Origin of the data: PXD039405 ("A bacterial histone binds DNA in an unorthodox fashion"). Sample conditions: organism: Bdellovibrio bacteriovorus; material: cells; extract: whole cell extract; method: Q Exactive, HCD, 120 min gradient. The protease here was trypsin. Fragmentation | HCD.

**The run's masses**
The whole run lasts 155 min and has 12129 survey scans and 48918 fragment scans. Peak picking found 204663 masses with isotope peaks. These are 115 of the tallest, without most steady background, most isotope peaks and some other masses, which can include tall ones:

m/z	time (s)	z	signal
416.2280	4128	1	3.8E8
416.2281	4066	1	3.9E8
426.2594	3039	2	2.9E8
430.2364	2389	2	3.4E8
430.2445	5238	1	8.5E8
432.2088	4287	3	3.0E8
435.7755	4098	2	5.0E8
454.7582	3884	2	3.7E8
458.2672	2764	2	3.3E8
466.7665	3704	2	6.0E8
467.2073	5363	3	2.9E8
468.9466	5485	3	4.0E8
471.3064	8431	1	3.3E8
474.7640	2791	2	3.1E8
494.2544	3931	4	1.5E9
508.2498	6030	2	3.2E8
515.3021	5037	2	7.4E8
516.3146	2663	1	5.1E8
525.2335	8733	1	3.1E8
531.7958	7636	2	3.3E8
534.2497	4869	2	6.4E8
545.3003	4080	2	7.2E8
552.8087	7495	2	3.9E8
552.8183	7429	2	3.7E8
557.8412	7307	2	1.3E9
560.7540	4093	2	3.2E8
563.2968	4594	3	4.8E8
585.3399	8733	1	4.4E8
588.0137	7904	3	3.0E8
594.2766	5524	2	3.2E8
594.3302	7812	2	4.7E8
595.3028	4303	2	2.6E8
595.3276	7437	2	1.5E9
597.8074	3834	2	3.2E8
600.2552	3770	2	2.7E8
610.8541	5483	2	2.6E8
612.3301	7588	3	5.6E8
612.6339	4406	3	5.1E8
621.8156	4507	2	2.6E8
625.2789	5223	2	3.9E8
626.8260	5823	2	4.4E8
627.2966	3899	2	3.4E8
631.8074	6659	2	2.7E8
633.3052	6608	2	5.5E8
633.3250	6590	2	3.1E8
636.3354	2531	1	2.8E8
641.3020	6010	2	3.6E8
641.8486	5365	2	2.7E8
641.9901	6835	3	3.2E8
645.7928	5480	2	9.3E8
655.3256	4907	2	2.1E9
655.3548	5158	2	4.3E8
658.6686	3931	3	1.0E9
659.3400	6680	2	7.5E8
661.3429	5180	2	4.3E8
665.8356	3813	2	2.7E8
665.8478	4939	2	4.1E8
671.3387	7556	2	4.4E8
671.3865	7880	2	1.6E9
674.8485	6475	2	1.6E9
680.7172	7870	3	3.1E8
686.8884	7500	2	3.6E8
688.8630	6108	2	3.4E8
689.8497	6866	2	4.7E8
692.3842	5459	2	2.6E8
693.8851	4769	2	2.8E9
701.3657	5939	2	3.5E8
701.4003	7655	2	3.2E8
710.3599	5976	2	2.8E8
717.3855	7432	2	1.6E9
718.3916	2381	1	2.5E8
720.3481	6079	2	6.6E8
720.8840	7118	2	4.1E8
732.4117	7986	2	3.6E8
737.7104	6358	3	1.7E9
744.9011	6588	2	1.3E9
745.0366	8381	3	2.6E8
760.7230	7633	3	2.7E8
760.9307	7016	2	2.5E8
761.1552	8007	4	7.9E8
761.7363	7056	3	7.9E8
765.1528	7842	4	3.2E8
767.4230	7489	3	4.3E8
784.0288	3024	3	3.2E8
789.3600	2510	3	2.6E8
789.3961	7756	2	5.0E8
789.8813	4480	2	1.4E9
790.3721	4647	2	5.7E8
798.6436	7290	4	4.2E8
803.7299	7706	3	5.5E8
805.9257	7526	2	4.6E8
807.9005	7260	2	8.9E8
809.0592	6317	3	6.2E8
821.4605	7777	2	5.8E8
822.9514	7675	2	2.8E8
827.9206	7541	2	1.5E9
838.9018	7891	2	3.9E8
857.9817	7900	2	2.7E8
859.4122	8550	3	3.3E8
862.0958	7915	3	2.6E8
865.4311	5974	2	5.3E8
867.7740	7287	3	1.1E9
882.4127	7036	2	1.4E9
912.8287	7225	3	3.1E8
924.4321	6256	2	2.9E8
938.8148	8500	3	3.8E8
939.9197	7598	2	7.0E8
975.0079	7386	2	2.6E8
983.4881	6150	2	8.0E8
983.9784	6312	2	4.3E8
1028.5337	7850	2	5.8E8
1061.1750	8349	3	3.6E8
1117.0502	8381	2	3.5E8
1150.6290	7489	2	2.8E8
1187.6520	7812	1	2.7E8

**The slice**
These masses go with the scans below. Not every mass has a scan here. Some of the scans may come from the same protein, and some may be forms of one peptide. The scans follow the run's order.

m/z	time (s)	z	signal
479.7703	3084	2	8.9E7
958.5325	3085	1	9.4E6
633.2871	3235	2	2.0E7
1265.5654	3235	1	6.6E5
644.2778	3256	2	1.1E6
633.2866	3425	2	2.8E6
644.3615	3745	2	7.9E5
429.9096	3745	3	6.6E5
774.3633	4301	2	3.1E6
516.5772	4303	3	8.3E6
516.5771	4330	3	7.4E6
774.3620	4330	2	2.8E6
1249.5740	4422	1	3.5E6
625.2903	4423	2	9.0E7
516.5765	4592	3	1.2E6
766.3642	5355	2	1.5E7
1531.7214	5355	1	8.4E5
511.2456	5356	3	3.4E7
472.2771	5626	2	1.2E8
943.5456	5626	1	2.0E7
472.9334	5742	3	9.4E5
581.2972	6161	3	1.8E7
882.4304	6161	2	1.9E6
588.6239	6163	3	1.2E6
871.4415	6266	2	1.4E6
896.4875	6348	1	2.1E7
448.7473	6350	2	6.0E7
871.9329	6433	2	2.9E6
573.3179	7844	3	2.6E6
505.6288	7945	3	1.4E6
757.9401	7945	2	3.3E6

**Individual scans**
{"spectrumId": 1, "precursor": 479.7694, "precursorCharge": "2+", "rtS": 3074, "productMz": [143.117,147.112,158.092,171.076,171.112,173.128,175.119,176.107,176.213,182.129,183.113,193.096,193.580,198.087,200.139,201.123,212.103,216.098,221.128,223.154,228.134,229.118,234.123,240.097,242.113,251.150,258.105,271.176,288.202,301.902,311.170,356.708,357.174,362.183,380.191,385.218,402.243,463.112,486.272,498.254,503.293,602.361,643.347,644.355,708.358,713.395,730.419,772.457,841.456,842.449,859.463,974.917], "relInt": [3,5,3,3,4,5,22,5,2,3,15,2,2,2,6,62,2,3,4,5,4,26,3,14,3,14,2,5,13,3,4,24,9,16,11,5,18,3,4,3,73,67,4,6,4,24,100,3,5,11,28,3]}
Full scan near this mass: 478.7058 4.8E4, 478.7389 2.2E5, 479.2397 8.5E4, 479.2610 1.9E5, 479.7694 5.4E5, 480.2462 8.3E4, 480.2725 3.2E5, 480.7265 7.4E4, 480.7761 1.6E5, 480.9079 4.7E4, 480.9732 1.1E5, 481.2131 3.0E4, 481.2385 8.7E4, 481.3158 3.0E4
Fragment ions:
175.12	y1
288.20	y2
402.24	y3
503.29	y4
602.36	y5
730.42	y6
859.46	y7
229.12	b2
357.17	b3
158.09	y1-NH3
271.18	y2-NH3
385.22	y3-NH3
713.40	y6-NH3
356.71	y6-H2O++
841.46	y7-H2O
201.12	a2
198.09	TN-H2O internal
200.14	QV-CO internal
216.10	TN internal
228.13	QV internal
240.10	EQ-H2O internal
258.11	EQ internal
Candidate: VEQVTNLR (very strong)

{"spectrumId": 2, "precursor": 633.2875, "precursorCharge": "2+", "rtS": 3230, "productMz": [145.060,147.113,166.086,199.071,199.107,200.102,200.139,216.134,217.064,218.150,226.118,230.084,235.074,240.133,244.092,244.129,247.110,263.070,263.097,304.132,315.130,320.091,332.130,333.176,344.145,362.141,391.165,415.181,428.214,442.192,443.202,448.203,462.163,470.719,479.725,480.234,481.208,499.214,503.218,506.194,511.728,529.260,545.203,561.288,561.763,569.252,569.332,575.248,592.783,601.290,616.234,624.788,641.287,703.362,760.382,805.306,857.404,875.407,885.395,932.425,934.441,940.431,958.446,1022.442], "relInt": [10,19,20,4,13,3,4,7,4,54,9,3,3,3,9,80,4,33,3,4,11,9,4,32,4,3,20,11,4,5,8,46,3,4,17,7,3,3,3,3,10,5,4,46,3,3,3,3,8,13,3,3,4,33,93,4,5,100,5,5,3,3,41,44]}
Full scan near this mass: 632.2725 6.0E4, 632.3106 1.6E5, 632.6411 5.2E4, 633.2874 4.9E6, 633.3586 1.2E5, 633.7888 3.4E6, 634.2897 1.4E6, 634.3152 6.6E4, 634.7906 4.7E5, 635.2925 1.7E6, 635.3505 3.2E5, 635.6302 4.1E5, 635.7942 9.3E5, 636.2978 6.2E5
Fragment ions:
147.11	y1
218.15	y2
333.18	y3
448.20	y4
561.29	y5
703.36	y7
760.38	y8
875.41	y9
1022.44	y10
511.73	y10++
145.06	b2
244.13	b3
391.17	b4
506.19	b5
200.14	y2-H2O
857.40	y9-H2O
958.45	y10-CH4SO
479.73	y10-CH4SO++
503.22	y10-NH3++
226.12	b3-H2O
442.19	b5-CH4SO
499.21	b6-CH4SO
545.20	b6-H2O
616.23	b7-H2O
641.29	b8-CH4SO
216.13	a3
601.29	p-CH4SO++
200.10	GAA internal
235.07	M(ox)D-CO internal
244.09	DGA internal
247.11	VM(ox) internal
263.07	M(ox)D internal
304.13	GVM(ox) internal
315.13	DGAA internal
320.09	M(ox)DG internal
344.15	LDD internal
415.18	ALDD internal
Candidate: SGVM(ox)DGAALDDAK (very strong)

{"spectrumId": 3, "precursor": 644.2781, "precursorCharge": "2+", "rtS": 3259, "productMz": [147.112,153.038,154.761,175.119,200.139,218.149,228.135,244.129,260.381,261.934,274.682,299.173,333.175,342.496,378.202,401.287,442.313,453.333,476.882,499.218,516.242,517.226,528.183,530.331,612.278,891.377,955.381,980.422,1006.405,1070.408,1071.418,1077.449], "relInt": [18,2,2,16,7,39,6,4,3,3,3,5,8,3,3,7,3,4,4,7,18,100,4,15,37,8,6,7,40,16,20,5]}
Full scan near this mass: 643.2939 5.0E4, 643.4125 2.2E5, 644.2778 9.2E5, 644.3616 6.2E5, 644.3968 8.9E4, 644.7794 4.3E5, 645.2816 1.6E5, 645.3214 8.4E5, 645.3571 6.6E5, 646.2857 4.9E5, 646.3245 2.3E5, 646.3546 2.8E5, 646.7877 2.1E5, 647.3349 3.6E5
Fragment ions:
147.11	y1
218.15	y2
333.18	y3
244.13	b3
955.38	b10
1070.41	b11
200.14	y2-H2O
980.42	y10-CH4SO
891.38	b10-CH4SO
1006.41	b11-CH4SO
1077.45	b12-CH4SO
612.28	p-CH4SO++
1071.42	b11 iso1
Candidate: SGVM(ox)DGAALDDAK plus a sodium ion in place of a proton (+21.982 Da), site not determined (weak)

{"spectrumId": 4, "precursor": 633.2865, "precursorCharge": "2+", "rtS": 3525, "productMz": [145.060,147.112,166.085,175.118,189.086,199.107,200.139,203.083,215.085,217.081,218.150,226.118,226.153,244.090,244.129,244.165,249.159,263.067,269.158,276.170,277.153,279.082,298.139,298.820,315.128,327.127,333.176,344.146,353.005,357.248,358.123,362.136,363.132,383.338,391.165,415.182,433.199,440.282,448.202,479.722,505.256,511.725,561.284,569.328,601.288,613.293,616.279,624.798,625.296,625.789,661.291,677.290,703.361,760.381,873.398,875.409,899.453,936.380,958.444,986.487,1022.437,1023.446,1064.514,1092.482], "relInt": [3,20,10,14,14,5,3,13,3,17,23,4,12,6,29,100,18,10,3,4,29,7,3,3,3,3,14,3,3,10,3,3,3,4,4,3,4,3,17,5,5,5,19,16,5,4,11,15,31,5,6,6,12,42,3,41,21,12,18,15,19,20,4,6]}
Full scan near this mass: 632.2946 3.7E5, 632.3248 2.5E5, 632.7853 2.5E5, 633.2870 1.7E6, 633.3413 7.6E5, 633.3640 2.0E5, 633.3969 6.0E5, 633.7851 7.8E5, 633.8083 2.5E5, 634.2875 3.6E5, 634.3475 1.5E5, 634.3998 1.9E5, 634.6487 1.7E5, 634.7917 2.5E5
The same precursor as scan 2, but 5 min later. The peaks in common include scan 2's y3, y4, y5, y7, y8, y9, y10 and y10++.
Fragment ions:
147.11	y1
218.15	y2
333.18	y3
448.20	y4
561.28	y5
703.36	y7
760.38	y8
875.41	y9
1022.44	y10
511.73	y10++
145.06	b2
244.13	b3
391.17	b4
200.14	y2-H2O
958.44	y10-CH4SO
226.12	b3-H2O
601.29	p-CH4SO++
244.09	DGA internal
315.13	DGAA internal
344.15	LDD internal
362.14	VM(ox)D internal
415.18	ALDD internal
1023.45	y10 iso1
Candidate: SGVM(ox)DGAALDDAK (very strong)

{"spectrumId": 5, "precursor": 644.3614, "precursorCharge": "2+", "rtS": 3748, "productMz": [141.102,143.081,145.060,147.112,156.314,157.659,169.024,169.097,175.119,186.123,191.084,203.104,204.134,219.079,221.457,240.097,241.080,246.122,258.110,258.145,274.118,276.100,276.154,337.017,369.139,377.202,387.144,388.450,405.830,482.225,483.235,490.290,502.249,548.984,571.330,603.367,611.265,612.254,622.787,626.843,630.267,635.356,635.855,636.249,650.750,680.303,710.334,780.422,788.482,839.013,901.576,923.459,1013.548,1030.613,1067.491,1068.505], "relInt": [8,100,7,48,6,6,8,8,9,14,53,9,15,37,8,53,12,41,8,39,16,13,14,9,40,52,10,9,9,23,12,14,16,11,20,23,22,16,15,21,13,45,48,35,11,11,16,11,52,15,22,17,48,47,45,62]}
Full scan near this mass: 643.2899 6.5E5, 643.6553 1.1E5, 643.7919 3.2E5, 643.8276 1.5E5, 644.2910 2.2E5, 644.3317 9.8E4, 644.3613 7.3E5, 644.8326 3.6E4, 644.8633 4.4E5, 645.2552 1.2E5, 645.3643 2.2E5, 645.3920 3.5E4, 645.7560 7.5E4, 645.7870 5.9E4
Fragment ions:
147.11	y1
276.15	y2
377.20	y3
490.29	y4
603.37	y5
788.48	y6
901.58	y7
1030.61	y8
258.11	b2
387.14	b3
258.15	y2-H2O
571.33	y9-NH3++
240.10	b2-H2O
241.08	b2-NH3
369.14	b3-H2O
482.23	b4-H2O
780.42	b6-H2O
635.36	p-H2O++
635.86	p-NH3++
Candidate: EQEIK(cam)LITEK (strong)

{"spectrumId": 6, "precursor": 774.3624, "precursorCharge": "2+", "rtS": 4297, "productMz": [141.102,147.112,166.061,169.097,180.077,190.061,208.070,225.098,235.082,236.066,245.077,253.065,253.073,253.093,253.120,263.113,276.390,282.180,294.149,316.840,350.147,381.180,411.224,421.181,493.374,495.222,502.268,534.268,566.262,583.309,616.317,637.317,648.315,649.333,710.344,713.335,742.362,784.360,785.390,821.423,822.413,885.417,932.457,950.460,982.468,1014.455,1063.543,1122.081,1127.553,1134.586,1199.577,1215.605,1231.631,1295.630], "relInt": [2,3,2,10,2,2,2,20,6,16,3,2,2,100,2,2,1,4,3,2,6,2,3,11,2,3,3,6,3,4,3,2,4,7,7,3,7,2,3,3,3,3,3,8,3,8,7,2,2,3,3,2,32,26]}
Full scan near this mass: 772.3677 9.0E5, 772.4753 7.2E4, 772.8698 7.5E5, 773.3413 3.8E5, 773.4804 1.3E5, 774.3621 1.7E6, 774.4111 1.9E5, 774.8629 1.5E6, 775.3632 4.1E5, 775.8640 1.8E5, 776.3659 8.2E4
Fragment ions:
147.11	y1
294.15	y2
381.18	y3
495.22	y4
566.26	y5
713.34	y6
784.36	y7
885.42	y8
1014.46	y9
1127.55	y10
1295.63	y12
648.32	y12++
253.09	b2
350.15	b3
421.18	b4
534.27	b5
982.47	b9
649.33	y6-CH4SO
950.46	y9-CH4SO
1063.54	y10-CH4SO
1134.59	y11-CH4SO
1231.63	y12-CH4SO
616.32	y12-CH4SO++
235.08	b2-H2O
225.10	a2
742.36	p-CH4SO++
141.10	PA-CO internal
169.10	PA internal
282.18	PAI internal
411.22	PAIE internal
583.31	PAIETA internal
Candidate: DHPAIETAFANSM(ox)K (very strong)

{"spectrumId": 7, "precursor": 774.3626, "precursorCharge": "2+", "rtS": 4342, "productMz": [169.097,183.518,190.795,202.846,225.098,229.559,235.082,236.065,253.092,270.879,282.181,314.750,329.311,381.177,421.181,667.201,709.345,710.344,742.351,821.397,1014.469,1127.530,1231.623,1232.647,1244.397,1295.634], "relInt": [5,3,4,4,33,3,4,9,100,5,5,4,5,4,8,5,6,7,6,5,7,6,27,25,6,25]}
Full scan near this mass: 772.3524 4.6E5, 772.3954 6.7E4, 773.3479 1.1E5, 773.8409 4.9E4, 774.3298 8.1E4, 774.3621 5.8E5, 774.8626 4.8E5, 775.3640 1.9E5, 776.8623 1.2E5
The same precursor as scan 6. The peaks in common include scan 6's b2, b4, y3, y9, y10 and y12.
Fragment ions:
381.18	y3
1014.47	y9
1127.53	y10
1295.63	y12
253.09	b2
421.18	b4
1231.62	y12-CH4SO
235.08	b2-H2O
225.10	a2
169.10	PA internal
282.18	PAI internal
Candidate: DHPAIETAFANSM(ox)K (strong)

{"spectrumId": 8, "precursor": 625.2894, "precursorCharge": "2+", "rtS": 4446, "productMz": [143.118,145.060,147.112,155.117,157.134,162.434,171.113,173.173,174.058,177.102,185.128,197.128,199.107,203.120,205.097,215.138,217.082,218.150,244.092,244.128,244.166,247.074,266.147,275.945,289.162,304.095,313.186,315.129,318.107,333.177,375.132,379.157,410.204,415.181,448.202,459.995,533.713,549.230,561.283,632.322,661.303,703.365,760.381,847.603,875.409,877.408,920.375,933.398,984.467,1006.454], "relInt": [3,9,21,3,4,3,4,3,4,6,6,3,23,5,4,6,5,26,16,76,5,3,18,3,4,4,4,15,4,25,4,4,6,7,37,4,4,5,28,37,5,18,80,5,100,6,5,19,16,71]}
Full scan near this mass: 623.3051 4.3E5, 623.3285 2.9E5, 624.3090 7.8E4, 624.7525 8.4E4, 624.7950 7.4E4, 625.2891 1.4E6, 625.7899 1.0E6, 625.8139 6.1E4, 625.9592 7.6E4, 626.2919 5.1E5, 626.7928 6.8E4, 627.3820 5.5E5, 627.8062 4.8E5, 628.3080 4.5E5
Compared with scan 4, this peptide measures about 15.99 Da lighter. Recurring here: scan 4's y1, y2, y3, y4, y5, y7, y8 and y9. Shifted by that mass: scan 4's y10 to 1006.45.
Fragment ions:
147.11	y1
218.15	y2
333.18	y3
448.20	y4
561.28	y5
632.32	y6
703.37	y7
760.38	y8
875.41	y9
1006.45	y10
145.06	b2
244.13	b3
157.13	AL-CO internal
185.13	AL internal
244.09	DGA internal
247.07	MD internal
304.10	MDG internal
313.19	GAAL internal
315.13	DGAA internal
375.13	MDGA internal
415.18	ALDD internal
Candidate: SGVMDGAALDDAK (very strong)

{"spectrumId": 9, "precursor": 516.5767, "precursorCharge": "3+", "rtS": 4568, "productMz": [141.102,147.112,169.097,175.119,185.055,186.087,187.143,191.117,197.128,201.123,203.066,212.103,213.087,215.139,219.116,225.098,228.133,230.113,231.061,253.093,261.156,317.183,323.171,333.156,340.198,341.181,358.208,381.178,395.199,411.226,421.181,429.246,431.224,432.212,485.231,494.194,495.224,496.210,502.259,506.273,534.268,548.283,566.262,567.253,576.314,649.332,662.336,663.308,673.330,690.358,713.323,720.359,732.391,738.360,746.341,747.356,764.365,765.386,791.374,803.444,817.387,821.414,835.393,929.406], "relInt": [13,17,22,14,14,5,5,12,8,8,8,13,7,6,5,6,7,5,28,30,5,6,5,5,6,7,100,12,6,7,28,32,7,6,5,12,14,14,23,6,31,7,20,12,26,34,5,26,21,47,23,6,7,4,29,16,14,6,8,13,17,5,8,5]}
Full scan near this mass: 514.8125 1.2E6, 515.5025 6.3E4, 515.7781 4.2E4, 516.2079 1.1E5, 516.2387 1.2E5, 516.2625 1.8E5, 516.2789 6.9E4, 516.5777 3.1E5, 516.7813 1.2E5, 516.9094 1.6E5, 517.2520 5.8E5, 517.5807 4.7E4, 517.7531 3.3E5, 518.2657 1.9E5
Same neutral mass as scan 6, at another charge, but 5 min later. Recurring here: scan 6's b2, b4, b5, y1, y3, y4, y5 and y6.
Fragment ions:
147.11	y1
381.18	y3
495.22	y4
566.26	y5
713.32	y6
253.09	b2
421.18	b4
534.27	b5
663.31	b6
764.37	b7
835.39	b8
317.18	y3-CH4SO
431.22	y4-CH4SO
502.26	y5-CH4SO
649.33	y6-CH4SO
821.41	y8-CH4SO
746.34	b7-H2O
817.39	b8-H2O
225.10	a2
506.27	a5
333.16	FAN internal
411.23	PAIE internal
Candidate: DHPAIETAFANSM(ox)K (very strong)

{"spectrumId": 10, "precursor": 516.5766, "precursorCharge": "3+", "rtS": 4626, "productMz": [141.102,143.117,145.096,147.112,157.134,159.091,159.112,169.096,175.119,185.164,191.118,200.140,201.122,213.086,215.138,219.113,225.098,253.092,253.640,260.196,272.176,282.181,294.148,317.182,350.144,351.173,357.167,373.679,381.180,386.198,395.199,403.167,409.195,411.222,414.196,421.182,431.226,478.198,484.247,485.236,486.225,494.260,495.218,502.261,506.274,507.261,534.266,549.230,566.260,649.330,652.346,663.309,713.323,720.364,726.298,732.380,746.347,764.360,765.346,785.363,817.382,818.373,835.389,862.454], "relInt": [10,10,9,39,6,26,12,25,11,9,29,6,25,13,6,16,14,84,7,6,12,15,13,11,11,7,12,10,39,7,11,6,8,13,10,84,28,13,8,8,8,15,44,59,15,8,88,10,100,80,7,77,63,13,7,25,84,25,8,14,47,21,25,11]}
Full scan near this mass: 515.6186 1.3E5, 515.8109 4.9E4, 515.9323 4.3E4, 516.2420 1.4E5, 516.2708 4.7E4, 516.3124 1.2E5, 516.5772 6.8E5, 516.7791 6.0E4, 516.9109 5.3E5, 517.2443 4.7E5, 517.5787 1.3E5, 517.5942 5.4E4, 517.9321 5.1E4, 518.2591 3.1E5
Same precursor as scan 9. Shared peaks include scan 9's b6, b7, b8, y1, y3, y4, y5 and y6.
Fragment ions:
147.11	y1
294.15	y2
381.18	y3
495.22	y4
566.26	y5
713.32	y6
357.17	y6++
253.09	b2
350.14	b3
421.18	b4
534.27	b5
663.31	b6
764.36	b7
835.39	b8
317.18	y3-CH4SO
431.23	y4-CH4SO
478.20	y4-NH3
502.26	y5-CH4SO
549.23	y5-NH3
649.33	y6-CH4SO
720.36	y7-CH4SO
403.17	b4-H2O
746.35	b7-H2O
373.68	b7-H2O++
817.38	b8-H2O
409.20	b8-H2O++
225.10	a2
506.27	a5
141.10	PA-CO internal
169.10	PA internal
191.12	AF-CO internal
219.11	AF internal
282.18	PAI internal
411.22	PAIE internal
Candidate: DHPAIETAFANSM(ox)K (very strong)

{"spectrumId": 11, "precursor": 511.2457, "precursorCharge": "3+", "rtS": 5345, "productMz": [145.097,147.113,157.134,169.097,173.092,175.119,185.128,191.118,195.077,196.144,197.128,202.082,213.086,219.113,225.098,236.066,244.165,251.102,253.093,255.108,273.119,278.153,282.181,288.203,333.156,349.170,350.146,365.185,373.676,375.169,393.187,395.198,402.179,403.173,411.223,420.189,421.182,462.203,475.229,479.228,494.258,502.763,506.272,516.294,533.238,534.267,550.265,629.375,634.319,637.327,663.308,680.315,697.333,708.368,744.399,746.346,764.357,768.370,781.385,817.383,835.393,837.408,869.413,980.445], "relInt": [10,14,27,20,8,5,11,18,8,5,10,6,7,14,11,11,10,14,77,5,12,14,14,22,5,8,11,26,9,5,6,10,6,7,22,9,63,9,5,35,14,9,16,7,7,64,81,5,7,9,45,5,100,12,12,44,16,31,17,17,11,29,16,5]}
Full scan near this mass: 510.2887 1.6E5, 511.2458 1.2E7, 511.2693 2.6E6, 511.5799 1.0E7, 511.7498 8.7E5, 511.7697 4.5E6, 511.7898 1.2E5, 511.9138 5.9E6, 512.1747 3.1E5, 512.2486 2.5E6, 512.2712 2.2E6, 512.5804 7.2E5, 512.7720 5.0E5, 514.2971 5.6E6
Relative to scan 10, this peptide measures about 15.99 Da lighter. The peaks in common include that scan's b2, b3, b4, b5, b6, b7, b8 and y1. Moved by the same mass: that scan's y2 to 278.15, y3 to 365.19, y4 to 479.23, y5 to 550.27, y6 to 697.33.
Fragment ions:
147.11	y1
278.15	y2
365.19	y3
479.23	y4
550.27	y5
697.33	y6
349.17	y6++
768.37	y7
869.41	y8
253.09	b2
350.15	b3
421.18	b4
534.27	b5
663.31	b6
764.36	b7
835.39	b8
462.20	y4-NH3
533.24	y5-NH3
980.45	y9-H2O
403.17	b4-H2O
746.35	b7-H2O
373.68	b7-H2O++
817.38	b8-H2O
225.10	a2
393.19	a4
506.27	a5
145.10	TA-CO internal
157.13	AI-CO internal
169.10	PA internal
173.09	TA internal
185.13	AI internal
191.12	AF-CO internal
202.08	NS internal
219.11	AF internal
255.11	ANS-H2O internal
273.12	ANS internal
282.18	PAI internal
333.16	FAN internal
411.22	PAIE internal
420.19	FANS internal
Candidate: DHPAIETAFANSMK (very strong)

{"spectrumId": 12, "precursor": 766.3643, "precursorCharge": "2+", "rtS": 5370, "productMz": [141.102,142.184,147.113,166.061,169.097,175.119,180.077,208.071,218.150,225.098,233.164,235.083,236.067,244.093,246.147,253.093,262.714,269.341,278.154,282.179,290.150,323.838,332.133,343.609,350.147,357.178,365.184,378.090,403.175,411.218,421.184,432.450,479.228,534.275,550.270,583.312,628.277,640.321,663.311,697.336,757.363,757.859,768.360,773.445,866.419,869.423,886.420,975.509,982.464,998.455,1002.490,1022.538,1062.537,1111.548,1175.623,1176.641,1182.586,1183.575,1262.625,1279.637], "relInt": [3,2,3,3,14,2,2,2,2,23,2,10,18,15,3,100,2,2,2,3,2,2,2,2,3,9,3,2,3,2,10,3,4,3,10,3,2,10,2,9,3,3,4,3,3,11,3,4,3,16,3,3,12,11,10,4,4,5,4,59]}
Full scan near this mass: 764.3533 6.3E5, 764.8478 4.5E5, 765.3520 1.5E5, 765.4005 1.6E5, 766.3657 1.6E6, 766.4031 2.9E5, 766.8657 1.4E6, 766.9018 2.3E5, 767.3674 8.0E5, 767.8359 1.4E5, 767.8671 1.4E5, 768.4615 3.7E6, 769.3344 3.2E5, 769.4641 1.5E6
The same neutral mass as scan 11, at another charge and at about the same time. Recurring here: that scan's y1, y2, y3, y4, y5, y6, y7 and y8.
Fragment ions:
147.11	y1
278.15	y2
365.18	y3
479.23	y4
550.27	y5
697.34	y6
768.36	y7
869.42	y8
998.46	y9
1111.55	y10
1182.59	y11
1279.64	y12
640.32	y12++
253.09	b2
350.15	b3
421.18	b4
534.28	b5
663.31	b6
982.46	b9
1262.63	y12-NH3
235.08	b2-H2O
332.13	b3-H2O
403.18	b4-H2O
225.10	a2
757.36	p-H2O++
757.86	p-NH3++
141.10	PA-CO internal
169.10	PA internal
282.18	PAI internal
290.15	AFA internal
583.31	PAIETA internal
Candidate: DHPAIETAFANSMK (very strong)

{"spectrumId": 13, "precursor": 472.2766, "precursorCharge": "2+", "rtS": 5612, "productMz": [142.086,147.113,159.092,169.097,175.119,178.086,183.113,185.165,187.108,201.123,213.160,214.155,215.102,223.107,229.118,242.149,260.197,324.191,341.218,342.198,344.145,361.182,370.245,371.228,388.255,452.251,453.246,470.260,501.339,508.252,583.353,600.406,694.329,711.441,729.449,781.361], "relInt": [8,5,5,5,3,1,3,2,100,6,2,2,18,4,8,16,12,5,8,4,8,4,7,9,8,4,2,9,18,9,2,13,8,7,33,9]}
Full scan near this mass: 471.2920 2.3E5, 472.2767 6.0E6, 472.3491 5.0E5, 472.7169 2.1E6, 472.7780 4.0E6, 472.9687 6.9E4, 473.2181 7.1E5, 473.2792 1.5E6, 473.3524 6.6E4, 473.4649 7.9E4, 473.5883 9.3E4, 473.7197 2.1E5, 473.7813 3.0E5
Fragment ions:
147.11	y1
260.20	y2
388.26	y3
501.34	y4
600.41	y5
729.45	y6
215.10	b2
344.15	b3
370.25	y3-H2O
371.23	y3-NH3
711.44	y6-H2O
187.11	a2
185.17	VL-CO internal
201.12	VE-CO internal
213.16	VL internal
214.16	LQ-CO internal
229.12	VE internal
242.15	LQ internal
341.22	VLQ internal
470.26	EVLQ internal
Candidate: DVEVLQIK (very strong)
Likely interfering peptide: YSWFGER, charge 2, m/z 472.72; its peaks: y1 175.12, y3 361.18, y4 508.25, y5 694.33, y6 781.36

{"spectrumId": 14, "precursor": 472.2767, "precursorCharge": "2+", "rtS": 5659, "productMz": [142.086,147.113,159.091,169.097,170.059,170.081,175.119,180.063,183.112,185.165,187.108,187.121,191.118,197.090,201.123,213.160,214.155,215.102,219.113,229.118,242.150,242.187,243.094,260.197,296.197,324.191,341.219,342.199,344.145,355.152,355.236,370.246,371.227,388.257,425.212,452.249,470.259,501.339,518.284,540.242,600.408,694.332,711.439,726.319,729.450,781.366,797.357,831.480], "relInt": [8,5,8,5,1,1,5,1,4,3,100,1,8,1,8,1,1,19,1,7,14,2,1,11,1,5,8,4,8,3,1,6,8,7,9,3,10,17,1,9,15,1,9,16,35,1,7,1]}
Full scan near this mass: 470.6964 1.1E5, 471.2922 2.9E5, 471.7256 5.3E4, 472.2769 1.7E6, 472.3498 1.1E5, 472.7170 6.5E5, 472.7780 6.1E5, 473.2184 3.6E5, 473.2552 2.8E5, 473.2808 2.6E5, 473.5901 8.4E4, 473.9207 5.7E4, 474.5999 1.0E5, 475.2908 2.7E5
Same precursor as scan 13. The peaks in common include scan 13's b2, b3, y1, y2, y3, y4, y5 and y6.
Fragment ions:
147.11	y1
260.20	y2
388.26	y3
501.34	y4
600.41	y5
729.45	y6
215.10	b2
344.15	b3
242.19	y2-H2O
370.25	y3-H2O
371.23	y3-NH3
711.44	y6-H2O
197.09	b2-H2O
187.11	a2
185.17	VL-CO internal
201.12	VE-CO internal
213.16	VL internal
214.16	LQ-CO internal
229.12	VE internal
242.15	LQ internal
324.19	EVL-H2O internal
341.22	VLQ internal
342.20	EVL internal
355.24	LQI internal
470.26	EVLQ internal
Candidate: DVEVLQIK (very strong)

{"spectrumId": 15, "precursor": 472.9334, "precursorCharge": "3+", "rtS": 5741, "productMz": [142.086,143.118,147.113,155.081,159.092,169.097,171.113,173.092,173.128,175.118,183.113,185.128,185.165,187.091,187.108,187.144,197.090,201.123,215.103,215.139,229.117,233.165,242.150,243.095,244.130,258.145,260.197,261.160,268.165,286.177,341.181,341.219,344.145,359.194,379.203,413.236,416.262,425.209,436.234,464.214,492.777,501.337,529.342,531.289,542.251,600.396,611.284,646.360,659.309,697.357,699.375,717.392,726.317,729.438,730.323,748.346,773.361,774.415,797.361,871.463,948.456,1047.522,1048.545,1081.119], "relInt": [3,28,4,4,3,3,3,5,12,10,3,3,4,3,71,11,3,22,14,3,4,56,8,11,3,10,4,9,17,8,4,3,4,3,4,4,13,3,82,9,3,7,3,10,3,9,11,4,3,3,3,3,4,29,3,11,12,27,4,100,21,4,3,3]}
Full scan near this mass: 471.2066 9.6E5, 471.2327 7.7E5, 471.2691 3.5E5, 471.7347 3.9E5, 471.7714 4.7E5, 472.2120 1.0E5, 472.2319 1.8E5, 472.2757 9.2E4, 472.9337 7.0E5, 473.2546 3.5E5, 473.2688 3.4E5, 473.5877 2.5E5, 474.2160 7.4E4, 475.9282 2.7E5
Fragment ions:
175.12	y1
416.26	y3
531.29	y4
717.39	y5
359.19	y5++
774.42	y6
871.46	y7
436.23	y7++
492.78	y8++
261.16	b2
699.38	y5-H2O
233.17	a2
155.08	PG internal
173.09	AT internal
185.13	LA internal
187.14	TL-CO internal
215.14	TL internal
242.15	QL internal
244.13	GK(cm) internal
268.17	LPG internal
286.18	LAT internal
341.18	PGK(cm) internal
697.36	PGK(cm)DQL internal
Candidate: FLATLPGK(cm)DQLR (moderate)

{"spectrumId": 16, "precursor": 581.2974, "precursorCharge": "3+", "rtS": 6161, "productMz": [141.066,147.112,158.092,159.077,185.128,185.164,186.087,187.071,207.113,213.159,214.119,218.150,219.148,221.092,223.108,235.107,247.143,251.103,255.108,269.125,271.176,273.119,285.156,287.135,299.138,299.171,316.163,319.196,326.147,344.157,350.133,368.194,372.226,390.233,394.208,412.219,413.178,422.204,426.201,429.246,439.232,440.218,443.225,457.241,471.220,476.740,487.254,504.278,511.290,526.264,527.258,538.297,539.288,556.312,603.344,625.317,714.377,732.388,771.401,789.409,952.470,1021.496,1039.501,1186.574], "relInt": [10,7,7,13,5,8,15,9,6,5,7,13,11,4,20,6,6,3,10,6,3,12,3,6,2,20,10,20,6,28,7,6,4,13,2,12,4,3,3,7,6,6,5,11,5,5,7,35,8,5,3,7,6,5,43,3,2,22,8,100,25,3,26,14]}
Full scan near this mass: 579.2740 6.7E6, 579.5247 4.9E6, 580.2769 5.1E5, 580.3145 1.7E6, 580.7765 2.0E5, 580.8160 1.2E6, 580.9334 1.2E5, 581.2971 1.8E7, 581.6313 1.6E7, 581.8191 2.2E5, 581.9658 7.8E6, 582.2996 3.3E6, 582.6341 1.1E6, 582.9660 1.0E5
Fragment ions:
147.11	y1
218.15	y2
319.20	y3
390.23	y4
504.28	y5
603.34	y6
732.39	y7
789.41	y8
952.47	y9
476.74	y9++
1039.50	y10
1186.57	y11
159.08	b2
273.12	b3
344.16	b4
457.24	b5
556.31	b6
372.23	y4-H2O
487.25	y5-NH3
714.38	y7-H2O
771.40	y8-H2O
1021.50	y10-H2O
141.07	b2-H2O
255.11	b3-H2O
326.15	b4-H2O
439.23	b5-H2O
440.22	b5-NH3
538.30	b6-H2O
539.29	b6-NH3
316.16	a4
429.25	a5
158.09	NA-CO internal
185.13	AI internal
185.16	IV-CO internal
186.09	NA internal
187.07	GE internal
207.11	FS-CO internal
213.16	IV internal
214.12	VN internal
219.15	VF-CO internal
221.09	YG internal
223.11	SY-CO internal
235.11	FS internal
247.14	VF internal
251.10	SY internal
269.13	TNA-H2O internal
285.16	VNA internal
287.14	TNA internal
299.17	NAI internal
350.13	YGE internal
Candidate: GTNAIVFSYGEVNATAK (very strong)

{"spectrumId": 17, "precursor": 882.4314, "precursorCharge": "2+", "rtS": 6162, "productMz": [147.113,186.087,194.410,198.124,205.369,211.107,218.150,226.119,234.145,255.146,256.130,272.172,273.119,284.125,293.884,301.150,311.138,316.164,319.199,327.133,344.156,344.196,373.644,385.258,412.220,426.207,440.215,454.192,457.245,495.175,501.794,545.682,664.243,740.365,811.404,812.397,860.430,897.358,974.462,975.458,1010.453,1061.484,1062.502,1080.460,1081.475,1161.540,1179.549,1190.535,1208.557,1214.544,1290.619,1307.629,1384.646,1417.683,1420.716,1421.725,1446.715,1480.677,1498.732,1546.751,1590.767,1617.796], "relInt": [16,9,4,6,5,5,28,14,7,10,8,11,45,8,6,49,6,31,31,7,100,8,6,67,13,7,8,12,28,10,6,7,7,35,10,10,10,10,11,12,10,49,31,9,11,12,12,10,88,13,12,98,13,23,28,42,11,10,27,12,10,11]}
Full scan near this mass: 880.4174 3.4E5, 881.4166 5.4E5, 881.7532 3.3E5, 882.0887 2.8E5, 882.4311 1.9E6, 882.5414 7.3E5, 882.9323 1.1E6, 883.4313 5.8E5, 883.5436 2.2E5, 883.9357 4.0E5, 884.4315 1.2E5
Compared with scan 16, the neutral mass is about 21.98 Da heavier. Shared peaks include that scan's b3, b4, b5, y1, y2 and y3. Moved by the same mass: scan 16's y8 to 811.40, y9 to 974.46, y10 to 1061.48, y11 to 1208.56.
Fragment ions:
147.11	y1
218.15	y2
319.20	y3
811.40	y8
974.46	y9
1061.48	y10
1208.56	y11
1307.63	y12
1420.72	y13
273.12	b3
344.16	b4
457.25	b5
1161.54	b11
1190.54	y11-H2O
1290.62	y12-NH3
327.13	b4-NH3
440.22	b5-NH3
316.16	a4
186.09	NA internal
975.46	y9 iso1
1421.73	y13 iso1
Candidate: GTNAIVFSYGEVNATAK with a sodium ion in place of a proton (+21.982 Da); the site is not settled (strong)

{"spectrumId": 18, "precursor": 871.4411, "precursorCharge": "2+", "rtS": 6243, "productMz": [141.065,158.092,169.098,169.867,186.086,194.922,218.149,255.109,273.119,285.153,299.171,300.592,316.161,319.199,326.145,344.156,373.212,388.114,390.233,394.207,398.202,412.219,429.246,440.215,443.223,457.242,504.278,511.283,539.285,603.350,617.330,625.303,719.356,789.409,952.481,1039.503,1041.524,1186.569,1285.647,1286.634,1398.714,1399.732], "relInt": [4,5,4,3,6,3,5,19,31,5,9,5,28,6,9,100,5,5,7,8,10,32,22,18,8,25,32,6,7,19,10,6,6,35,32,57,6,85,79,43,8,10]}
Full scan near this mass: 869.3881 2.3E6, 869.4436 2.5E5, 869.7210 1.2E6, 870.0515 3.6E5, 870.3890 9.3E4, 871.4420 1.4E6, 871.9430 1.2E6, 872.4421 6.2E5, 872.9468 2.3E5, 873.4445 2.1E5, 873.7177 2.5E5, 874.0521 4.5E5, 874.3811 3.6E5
The same neutral mass as scan 16, at another charge. Recurring here: scan 16's y3, y4, y5, y6, y8, y9, y10 and y11.
Fragment ions:
218.15	y2
319.20	y3
390.23	y4
504.28	y5
603.35	y6
789.41	y8
952.48	y9
1039.50	y10
1186.57	y11
1285.65	y12
1398.71	y13
273.12	b3
344.16	b4
457.24	b5
373.21	y4-NH3
141.07	b2-H2O
255.11	b3-H2O
326.15	b4-H2O
440.22	b5-NH3
539.29	b6-NH3
316.16	a4
429.25	a5
158.09	NA-CO internal
186.09	NA internal
285.15	VNA internal
299.17	NAI internal
Candidate: GTNAIVFSYGEVNATAK (very strong)

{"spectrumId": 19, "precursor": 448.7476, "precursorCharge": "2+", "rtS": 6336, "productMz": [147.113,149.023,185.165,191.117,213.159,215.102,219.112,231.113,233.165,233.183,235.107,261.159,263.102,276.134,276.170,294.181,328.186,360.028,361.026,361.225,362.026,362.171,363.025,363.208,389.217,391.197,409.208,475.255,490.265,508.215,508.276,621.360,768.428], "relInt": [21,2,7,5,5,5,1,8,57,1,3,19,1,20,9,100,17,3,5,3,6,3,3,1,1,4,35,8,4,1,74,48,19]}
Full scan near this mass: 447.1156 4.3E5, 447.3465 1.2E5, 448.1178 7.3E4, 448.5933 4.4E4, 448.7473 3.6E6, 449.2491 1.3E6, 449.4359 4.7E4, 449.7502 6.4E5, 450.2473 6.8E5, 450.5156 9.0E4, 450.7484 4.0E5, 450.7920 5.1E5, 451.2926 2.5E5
Fragment ions:
147.11	y1
294.18	y2
409.21	y3
508.28	y4
621.36	y5
768.43	y6
276.13	b3
389.22	b4
276.17	y2-H2O
391.20	y3-H2O
490.27	y4-H2O
361.23	a4
185.17	IV-CO internal
191.12	AF-CO internal
213.16	IV internal
215.10	VD internal
219.11	AF internal
233.17	FI-CO internal
235.11	DF-CO internal
261.16	FI internal
263.10	DF internal
328.19	IVD internal
362.17	VDF internal
475.26	FIVD internal
Candidate: GAFIVDFK (very strong)

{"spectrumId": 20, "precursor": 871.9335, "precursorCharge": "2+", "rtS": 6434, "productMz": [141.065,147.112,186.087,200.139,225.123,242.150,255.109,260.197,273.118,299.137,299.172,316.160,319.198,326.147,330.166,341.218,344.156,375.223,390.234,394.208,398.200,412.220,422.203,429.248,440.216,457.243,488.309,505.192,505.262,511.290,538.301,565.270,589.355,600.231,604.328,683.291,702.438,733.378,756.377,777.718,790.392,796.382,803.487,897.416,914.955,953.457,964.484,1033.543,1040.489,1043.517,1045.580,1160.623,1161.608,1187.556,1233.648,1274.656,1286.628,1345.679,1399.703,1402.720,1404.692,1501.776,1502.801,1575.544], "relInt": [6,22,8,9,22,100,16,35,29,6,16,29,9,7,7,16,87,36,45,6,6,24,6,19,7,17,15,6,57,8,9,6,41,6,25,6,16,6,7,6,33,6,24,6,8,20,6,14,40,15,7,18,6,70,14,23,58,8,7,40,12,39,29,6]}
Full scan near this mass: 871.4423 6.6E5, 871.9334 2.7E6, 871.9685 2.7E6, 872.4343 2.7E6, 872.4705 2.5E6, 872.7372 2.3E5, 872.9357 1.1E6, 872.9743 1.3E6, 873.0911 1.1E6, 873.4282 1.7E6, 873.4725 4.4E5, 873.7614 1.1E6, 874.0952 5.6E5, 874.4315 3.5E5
Compared with scan 16, the neutral mass is about 0.98 Da heavier. The peaks in common include that scan's b3, b4, b5, y1, y3 and y4. Shifted by that mass: scan 16's y5 to 505.26, y6 to 604.33, y7 to 733.38, y8 to 790.39, y10 to 1040.49.
Fragment ions:
147.11	y1
319.20	y3
390.23	y4
505.26	y5
604.33	y6
733.38	y7
790.39	y8
1040.49	y10
1187.56	y11
1286.63	y12
1399.70	y13
273.12	b3
344.16	b4
457.24	b5
953.46	b9
200.14	y2-H2O
141.07	b2-H2O
255.11	b3-H2O
326.15	b4-H2O
440.22	b5-NH3
538.30	b6-H2O
316.16	a4
429.25	a5
186.09	NA internal
299.17	NAI internal
Candidate: GTNAIVFSYGEVN(deam)ATAK (very strong)

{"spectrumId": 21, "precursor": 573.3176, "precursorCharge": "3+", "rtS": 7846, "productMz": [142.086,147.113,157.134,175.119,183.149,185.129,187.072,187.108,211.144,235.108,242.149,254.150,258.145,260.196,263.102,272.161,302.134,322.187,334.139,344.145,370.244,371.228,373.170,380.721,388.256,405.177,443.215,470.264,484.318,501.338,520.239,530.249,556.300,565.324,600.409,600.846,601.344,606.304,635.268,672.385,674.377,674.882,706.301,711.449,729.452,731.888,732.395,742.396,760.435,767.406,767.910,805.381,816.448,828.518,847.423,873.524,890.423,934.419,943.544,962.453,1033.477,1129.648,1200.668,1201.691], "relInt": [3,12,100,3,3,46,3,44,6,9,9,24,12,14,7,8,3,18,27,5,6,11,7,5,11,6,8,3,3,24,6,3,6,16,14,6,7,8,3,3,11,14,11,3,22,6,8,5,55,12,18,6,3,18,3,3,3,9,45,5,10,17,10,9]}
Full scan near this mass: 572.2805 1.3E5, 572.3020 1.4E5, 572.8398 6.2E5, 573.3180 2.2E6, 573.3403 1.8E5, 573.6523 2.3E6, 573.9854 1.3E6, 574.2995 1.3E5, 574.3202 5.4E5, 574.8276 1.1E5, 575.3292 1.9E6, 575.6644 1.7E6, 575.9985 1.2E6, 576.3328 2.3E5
Compared with scan 14, the neutral mass is about 774.39 Da heavier. Shared peaks include scan 14's y1, y2, y3, y4, y5 and y6.
Fragment ions:
147.11	y1
260.20	y2
388.26	y3
501.34	y4
600.41	y5
729.45	y6
828.52	y7
943.54	y8
1129.65	y9
565.32	y9++
1200.67	y10
600.85	y10++
674.38	y11++
731.89	y12++
767.41	y13++
185.13	b2
890.42	b8
370.24	y3-H2O
371.23	y3-NH3
484.32	y4-NH3
711.45	y6-H2O
157.13	a2
187.07	AD internal
235.11	DF-CO internal
242.15	LQ internal
258.15	AK(cm) internal
263.10	DF internal
302.13	K(cm)D internal
334.14	ADF internal
344.15	DVE internal
373.17	AK(cm)D internal
405.18	ADFA internal
443.22	DVEV internal
470.26	EVLQ internal
520.24	DFAK(cm) internal
601.34	y10++ iso1
674.88	y11++ iso1
732.40	y12++ iso1
767.91	y13++ iso1
Candidate: ALADFAK(cm)DVEVLQIK (moderate)

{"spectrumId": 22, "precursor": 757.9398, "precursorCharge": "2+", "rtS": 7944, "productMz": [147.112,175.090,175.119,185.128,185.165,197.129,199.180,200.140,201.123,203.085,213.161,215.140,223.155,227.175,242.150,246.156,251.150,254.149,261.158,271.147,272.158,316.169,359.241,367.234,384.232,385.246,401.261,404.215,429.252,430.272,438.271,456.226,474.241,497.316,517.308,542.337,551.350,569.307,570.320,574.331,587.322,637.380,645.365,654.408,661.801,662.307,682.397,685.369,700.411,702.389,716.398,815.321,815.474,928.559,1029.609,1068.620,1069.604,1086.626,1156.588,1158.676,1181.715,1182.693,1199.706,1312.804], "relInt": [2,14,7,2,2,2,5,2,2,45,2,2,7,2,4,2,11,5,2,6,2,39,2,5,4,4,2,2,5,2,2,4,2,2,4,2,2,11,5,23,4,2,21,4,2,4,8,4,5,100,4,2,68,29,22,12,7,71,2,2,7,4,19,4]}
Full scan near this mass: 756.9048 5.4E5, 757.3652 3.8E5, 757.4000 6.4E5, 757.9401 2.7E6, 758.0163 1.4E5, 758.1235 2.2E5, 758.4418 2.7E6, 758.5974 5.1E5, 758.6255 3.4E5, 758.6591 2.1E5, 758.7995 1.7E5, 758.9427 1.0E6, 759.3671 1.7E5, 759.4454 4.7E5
Fragment ions:
175.12	y1
246.16	y2
359.24	y3
430.27	y4
517.31	y5
574.33	y6
645.37	y7
702.39	y8
815.47	y9
928.56	y10
1029.61	y11
1086.63	y12
1199.71	y13
1312.80	y14
203.09	b2
316.17	b3
429.25	b4
587.32	b6
700.41	b7
685.37	y8-NH3
1068.62	y12-H2O
1069.60	y12-NH3
1182.69	y13-NH3
569.31	b6-H2O
682.40	b7-H2O
175.09	a2
401.26	a4
185.13	AL internal
197.13	TL-H2O internal
199.18	LL-CO internal
215.14	TL internal
227.18	LL internal
242.15	LGA internal
254.15	LGT-H2O internal
272.16	LGT internal
385.25	LLGT internal
Candidate: AMLLGTLLGAGSALAR (very strong)

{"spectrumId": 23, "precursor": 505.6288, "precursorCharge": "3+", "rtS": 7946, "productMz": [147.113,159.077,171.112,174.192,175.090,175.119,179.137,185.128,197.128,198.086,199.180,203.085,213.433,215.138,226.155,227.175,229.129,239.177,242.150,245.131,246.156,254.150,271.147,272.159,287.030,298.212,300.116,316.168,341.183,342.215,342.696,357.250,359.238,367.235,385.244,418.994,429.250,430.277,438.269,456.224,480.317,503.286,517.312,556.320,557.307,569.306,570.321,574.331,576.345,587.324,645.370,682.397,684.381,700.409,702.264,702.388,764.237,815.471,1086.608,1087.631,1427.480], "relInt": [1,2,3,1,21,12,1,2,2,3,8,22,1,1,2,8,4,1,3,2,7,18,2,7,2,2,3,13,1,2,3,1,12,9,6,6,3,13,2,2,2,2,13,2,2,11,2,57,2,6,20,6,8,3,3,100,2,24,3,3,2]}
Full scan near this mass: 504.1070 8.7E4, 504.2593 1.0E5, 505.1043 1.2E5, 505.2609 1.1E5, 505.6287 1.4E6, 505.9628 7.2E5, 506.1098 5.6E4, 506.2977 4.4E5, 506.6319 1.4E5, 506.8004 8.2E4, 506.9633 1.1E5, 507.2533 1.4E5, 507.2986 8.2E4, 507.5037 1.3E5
The same neutral mass as scan 22, in a different charge state and at about the same time. The peaks in common include that scan's y2, y3, y4, y5, y6, y7, y8 and y9.
Fragment ions:
175.12	y1
246.16	y2
359.24	y3
430.28	y4
517.31	y5
574.33	y6
645.37	y7
702.39	y8
815.47	y9
438.27	y14+++
203.09	b2
316.17	b3
429.25	b4
587.32	b6
700.41	b7
229.13	y2-NH3
342.22	y3-NH3
556.32	y6-H2O
557.31	y6-NH3
684.38	y8-H2O
342.70	y8-H2O++
569.31	b6-H2O
682.40	b7-H2O
175.09	a2
159.08	GT internal
171.11	LG internal
185.13	AL internal
197.13	TL-H2O internal
199.18	LL-CO internal
215.14	TL internal
227.18	LL internal
242.15	LGA internal
245.13	ML internal
254.15	LGT-H2O internal
272.16	LGT internal
385.24	LLGT internal
Candidate: AMLLGTLLGAGSALAR (very strong)

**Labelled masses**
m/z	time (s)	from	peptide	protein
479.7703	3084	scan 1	VEQVTNLR	rplJ
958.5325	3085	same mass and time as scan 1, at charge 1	VEQVTNLR	rplJ
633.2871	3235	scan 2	SGVM(ox)DGAALDDAK	rplJ
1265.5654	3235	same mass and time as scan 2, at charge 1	SGVM(ox)DGAALDDAK	rplJ
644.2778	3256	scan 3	SGVM(ox)DGAALDDAK + a sodium ion in place of a proton (+21.982 Da) (site open) (only a guess)	rplJ, if the peptide is right
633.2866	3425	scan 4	SGVM(ox)DGAALDDAK	rplJ
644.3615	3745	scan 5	EQEIK(cam)LITEK	rplJ
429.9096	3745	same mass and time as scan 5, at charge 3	EQEIK(cam)LITEK	rplJ
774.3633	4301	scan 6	DHPAIETAFANSM(ox)K	rplJ
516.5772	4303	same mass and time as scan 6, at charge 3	DHPAIETAFANSM(ox)K	rplJ
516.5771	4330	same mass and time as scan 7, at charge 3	DHPAIETAFANSM(ox)K	rplJ
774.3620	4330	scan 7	DHPAIETAFANSM(ox)K	rplJ
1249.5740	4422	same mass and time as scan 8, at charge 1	SGVMDGAALDDAK	rplJ
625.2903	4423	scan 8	SGVMDGAALDDAK	rplJ
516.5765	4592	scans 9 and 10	DHPAIETAFANSM(ox)K	rplJ
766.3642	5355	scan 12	DHPAIETAFANSMK	rplJ
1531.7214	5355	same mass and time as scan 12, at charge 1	DHPAIETAFANSMK	rplJ
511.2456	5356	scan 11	DHPAIETAFANSMK	rplJ
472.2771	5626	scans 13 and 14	DVEVLQIK	rplJ
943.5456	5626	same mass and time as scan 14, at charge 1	DVEVLQIK	rplJ
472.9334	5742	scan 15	FLATLPGK(cm)DQLR (uncertain)	rplJ, if the peptide is right
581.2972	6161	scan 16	GTNAIVFSYGEVNATAK	rplJ
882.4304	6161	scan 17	GTNAIVFSYGEVNATAK and a sodium ion in place of a proton (+21.982 Da), position not fixed by the fragments	rplJ
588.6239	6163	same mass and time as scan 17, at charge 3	GTNAIVFSYGEVNATAK, carrying a sodium ion in place of a proton (+21.982 Da) at an undetermined site	rplJ
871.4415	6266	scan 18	GTNAIVFSYGEVNATAK	rplJ
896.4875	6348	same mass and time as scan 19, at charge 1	GAFIVDFK	rplJ
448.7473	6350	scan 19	GAFIVDFK	rplJ
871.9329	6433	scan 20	GTNAIVFSYGEVN(deam)ATAK	rplJ
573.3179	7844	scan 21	ALADFAK(cm)DVEVLQIK (uncertain)	rplJ, if the peptide is right
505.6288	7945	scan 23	AMLLGTLLGAGSALAR	rplJ
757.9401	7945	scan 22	AMLLGTLLGAGSALAR	rplJ

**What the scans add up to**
- Scans 1, 2, 4, 5, 6, 7, 8, 9, 10, 11, 12, 13, 14, 16, 17, 18, 19, 20, 22 and 23: 8 peptides of Large ribosomal subunit protein uL10 (rplJ, Q6MJ05). These scans cover residues 14-23, 29-36, 40-47, 71-101, 109-129 and 144-159 of its 182 residues. Scans 3, 15 and 21 may belong here too.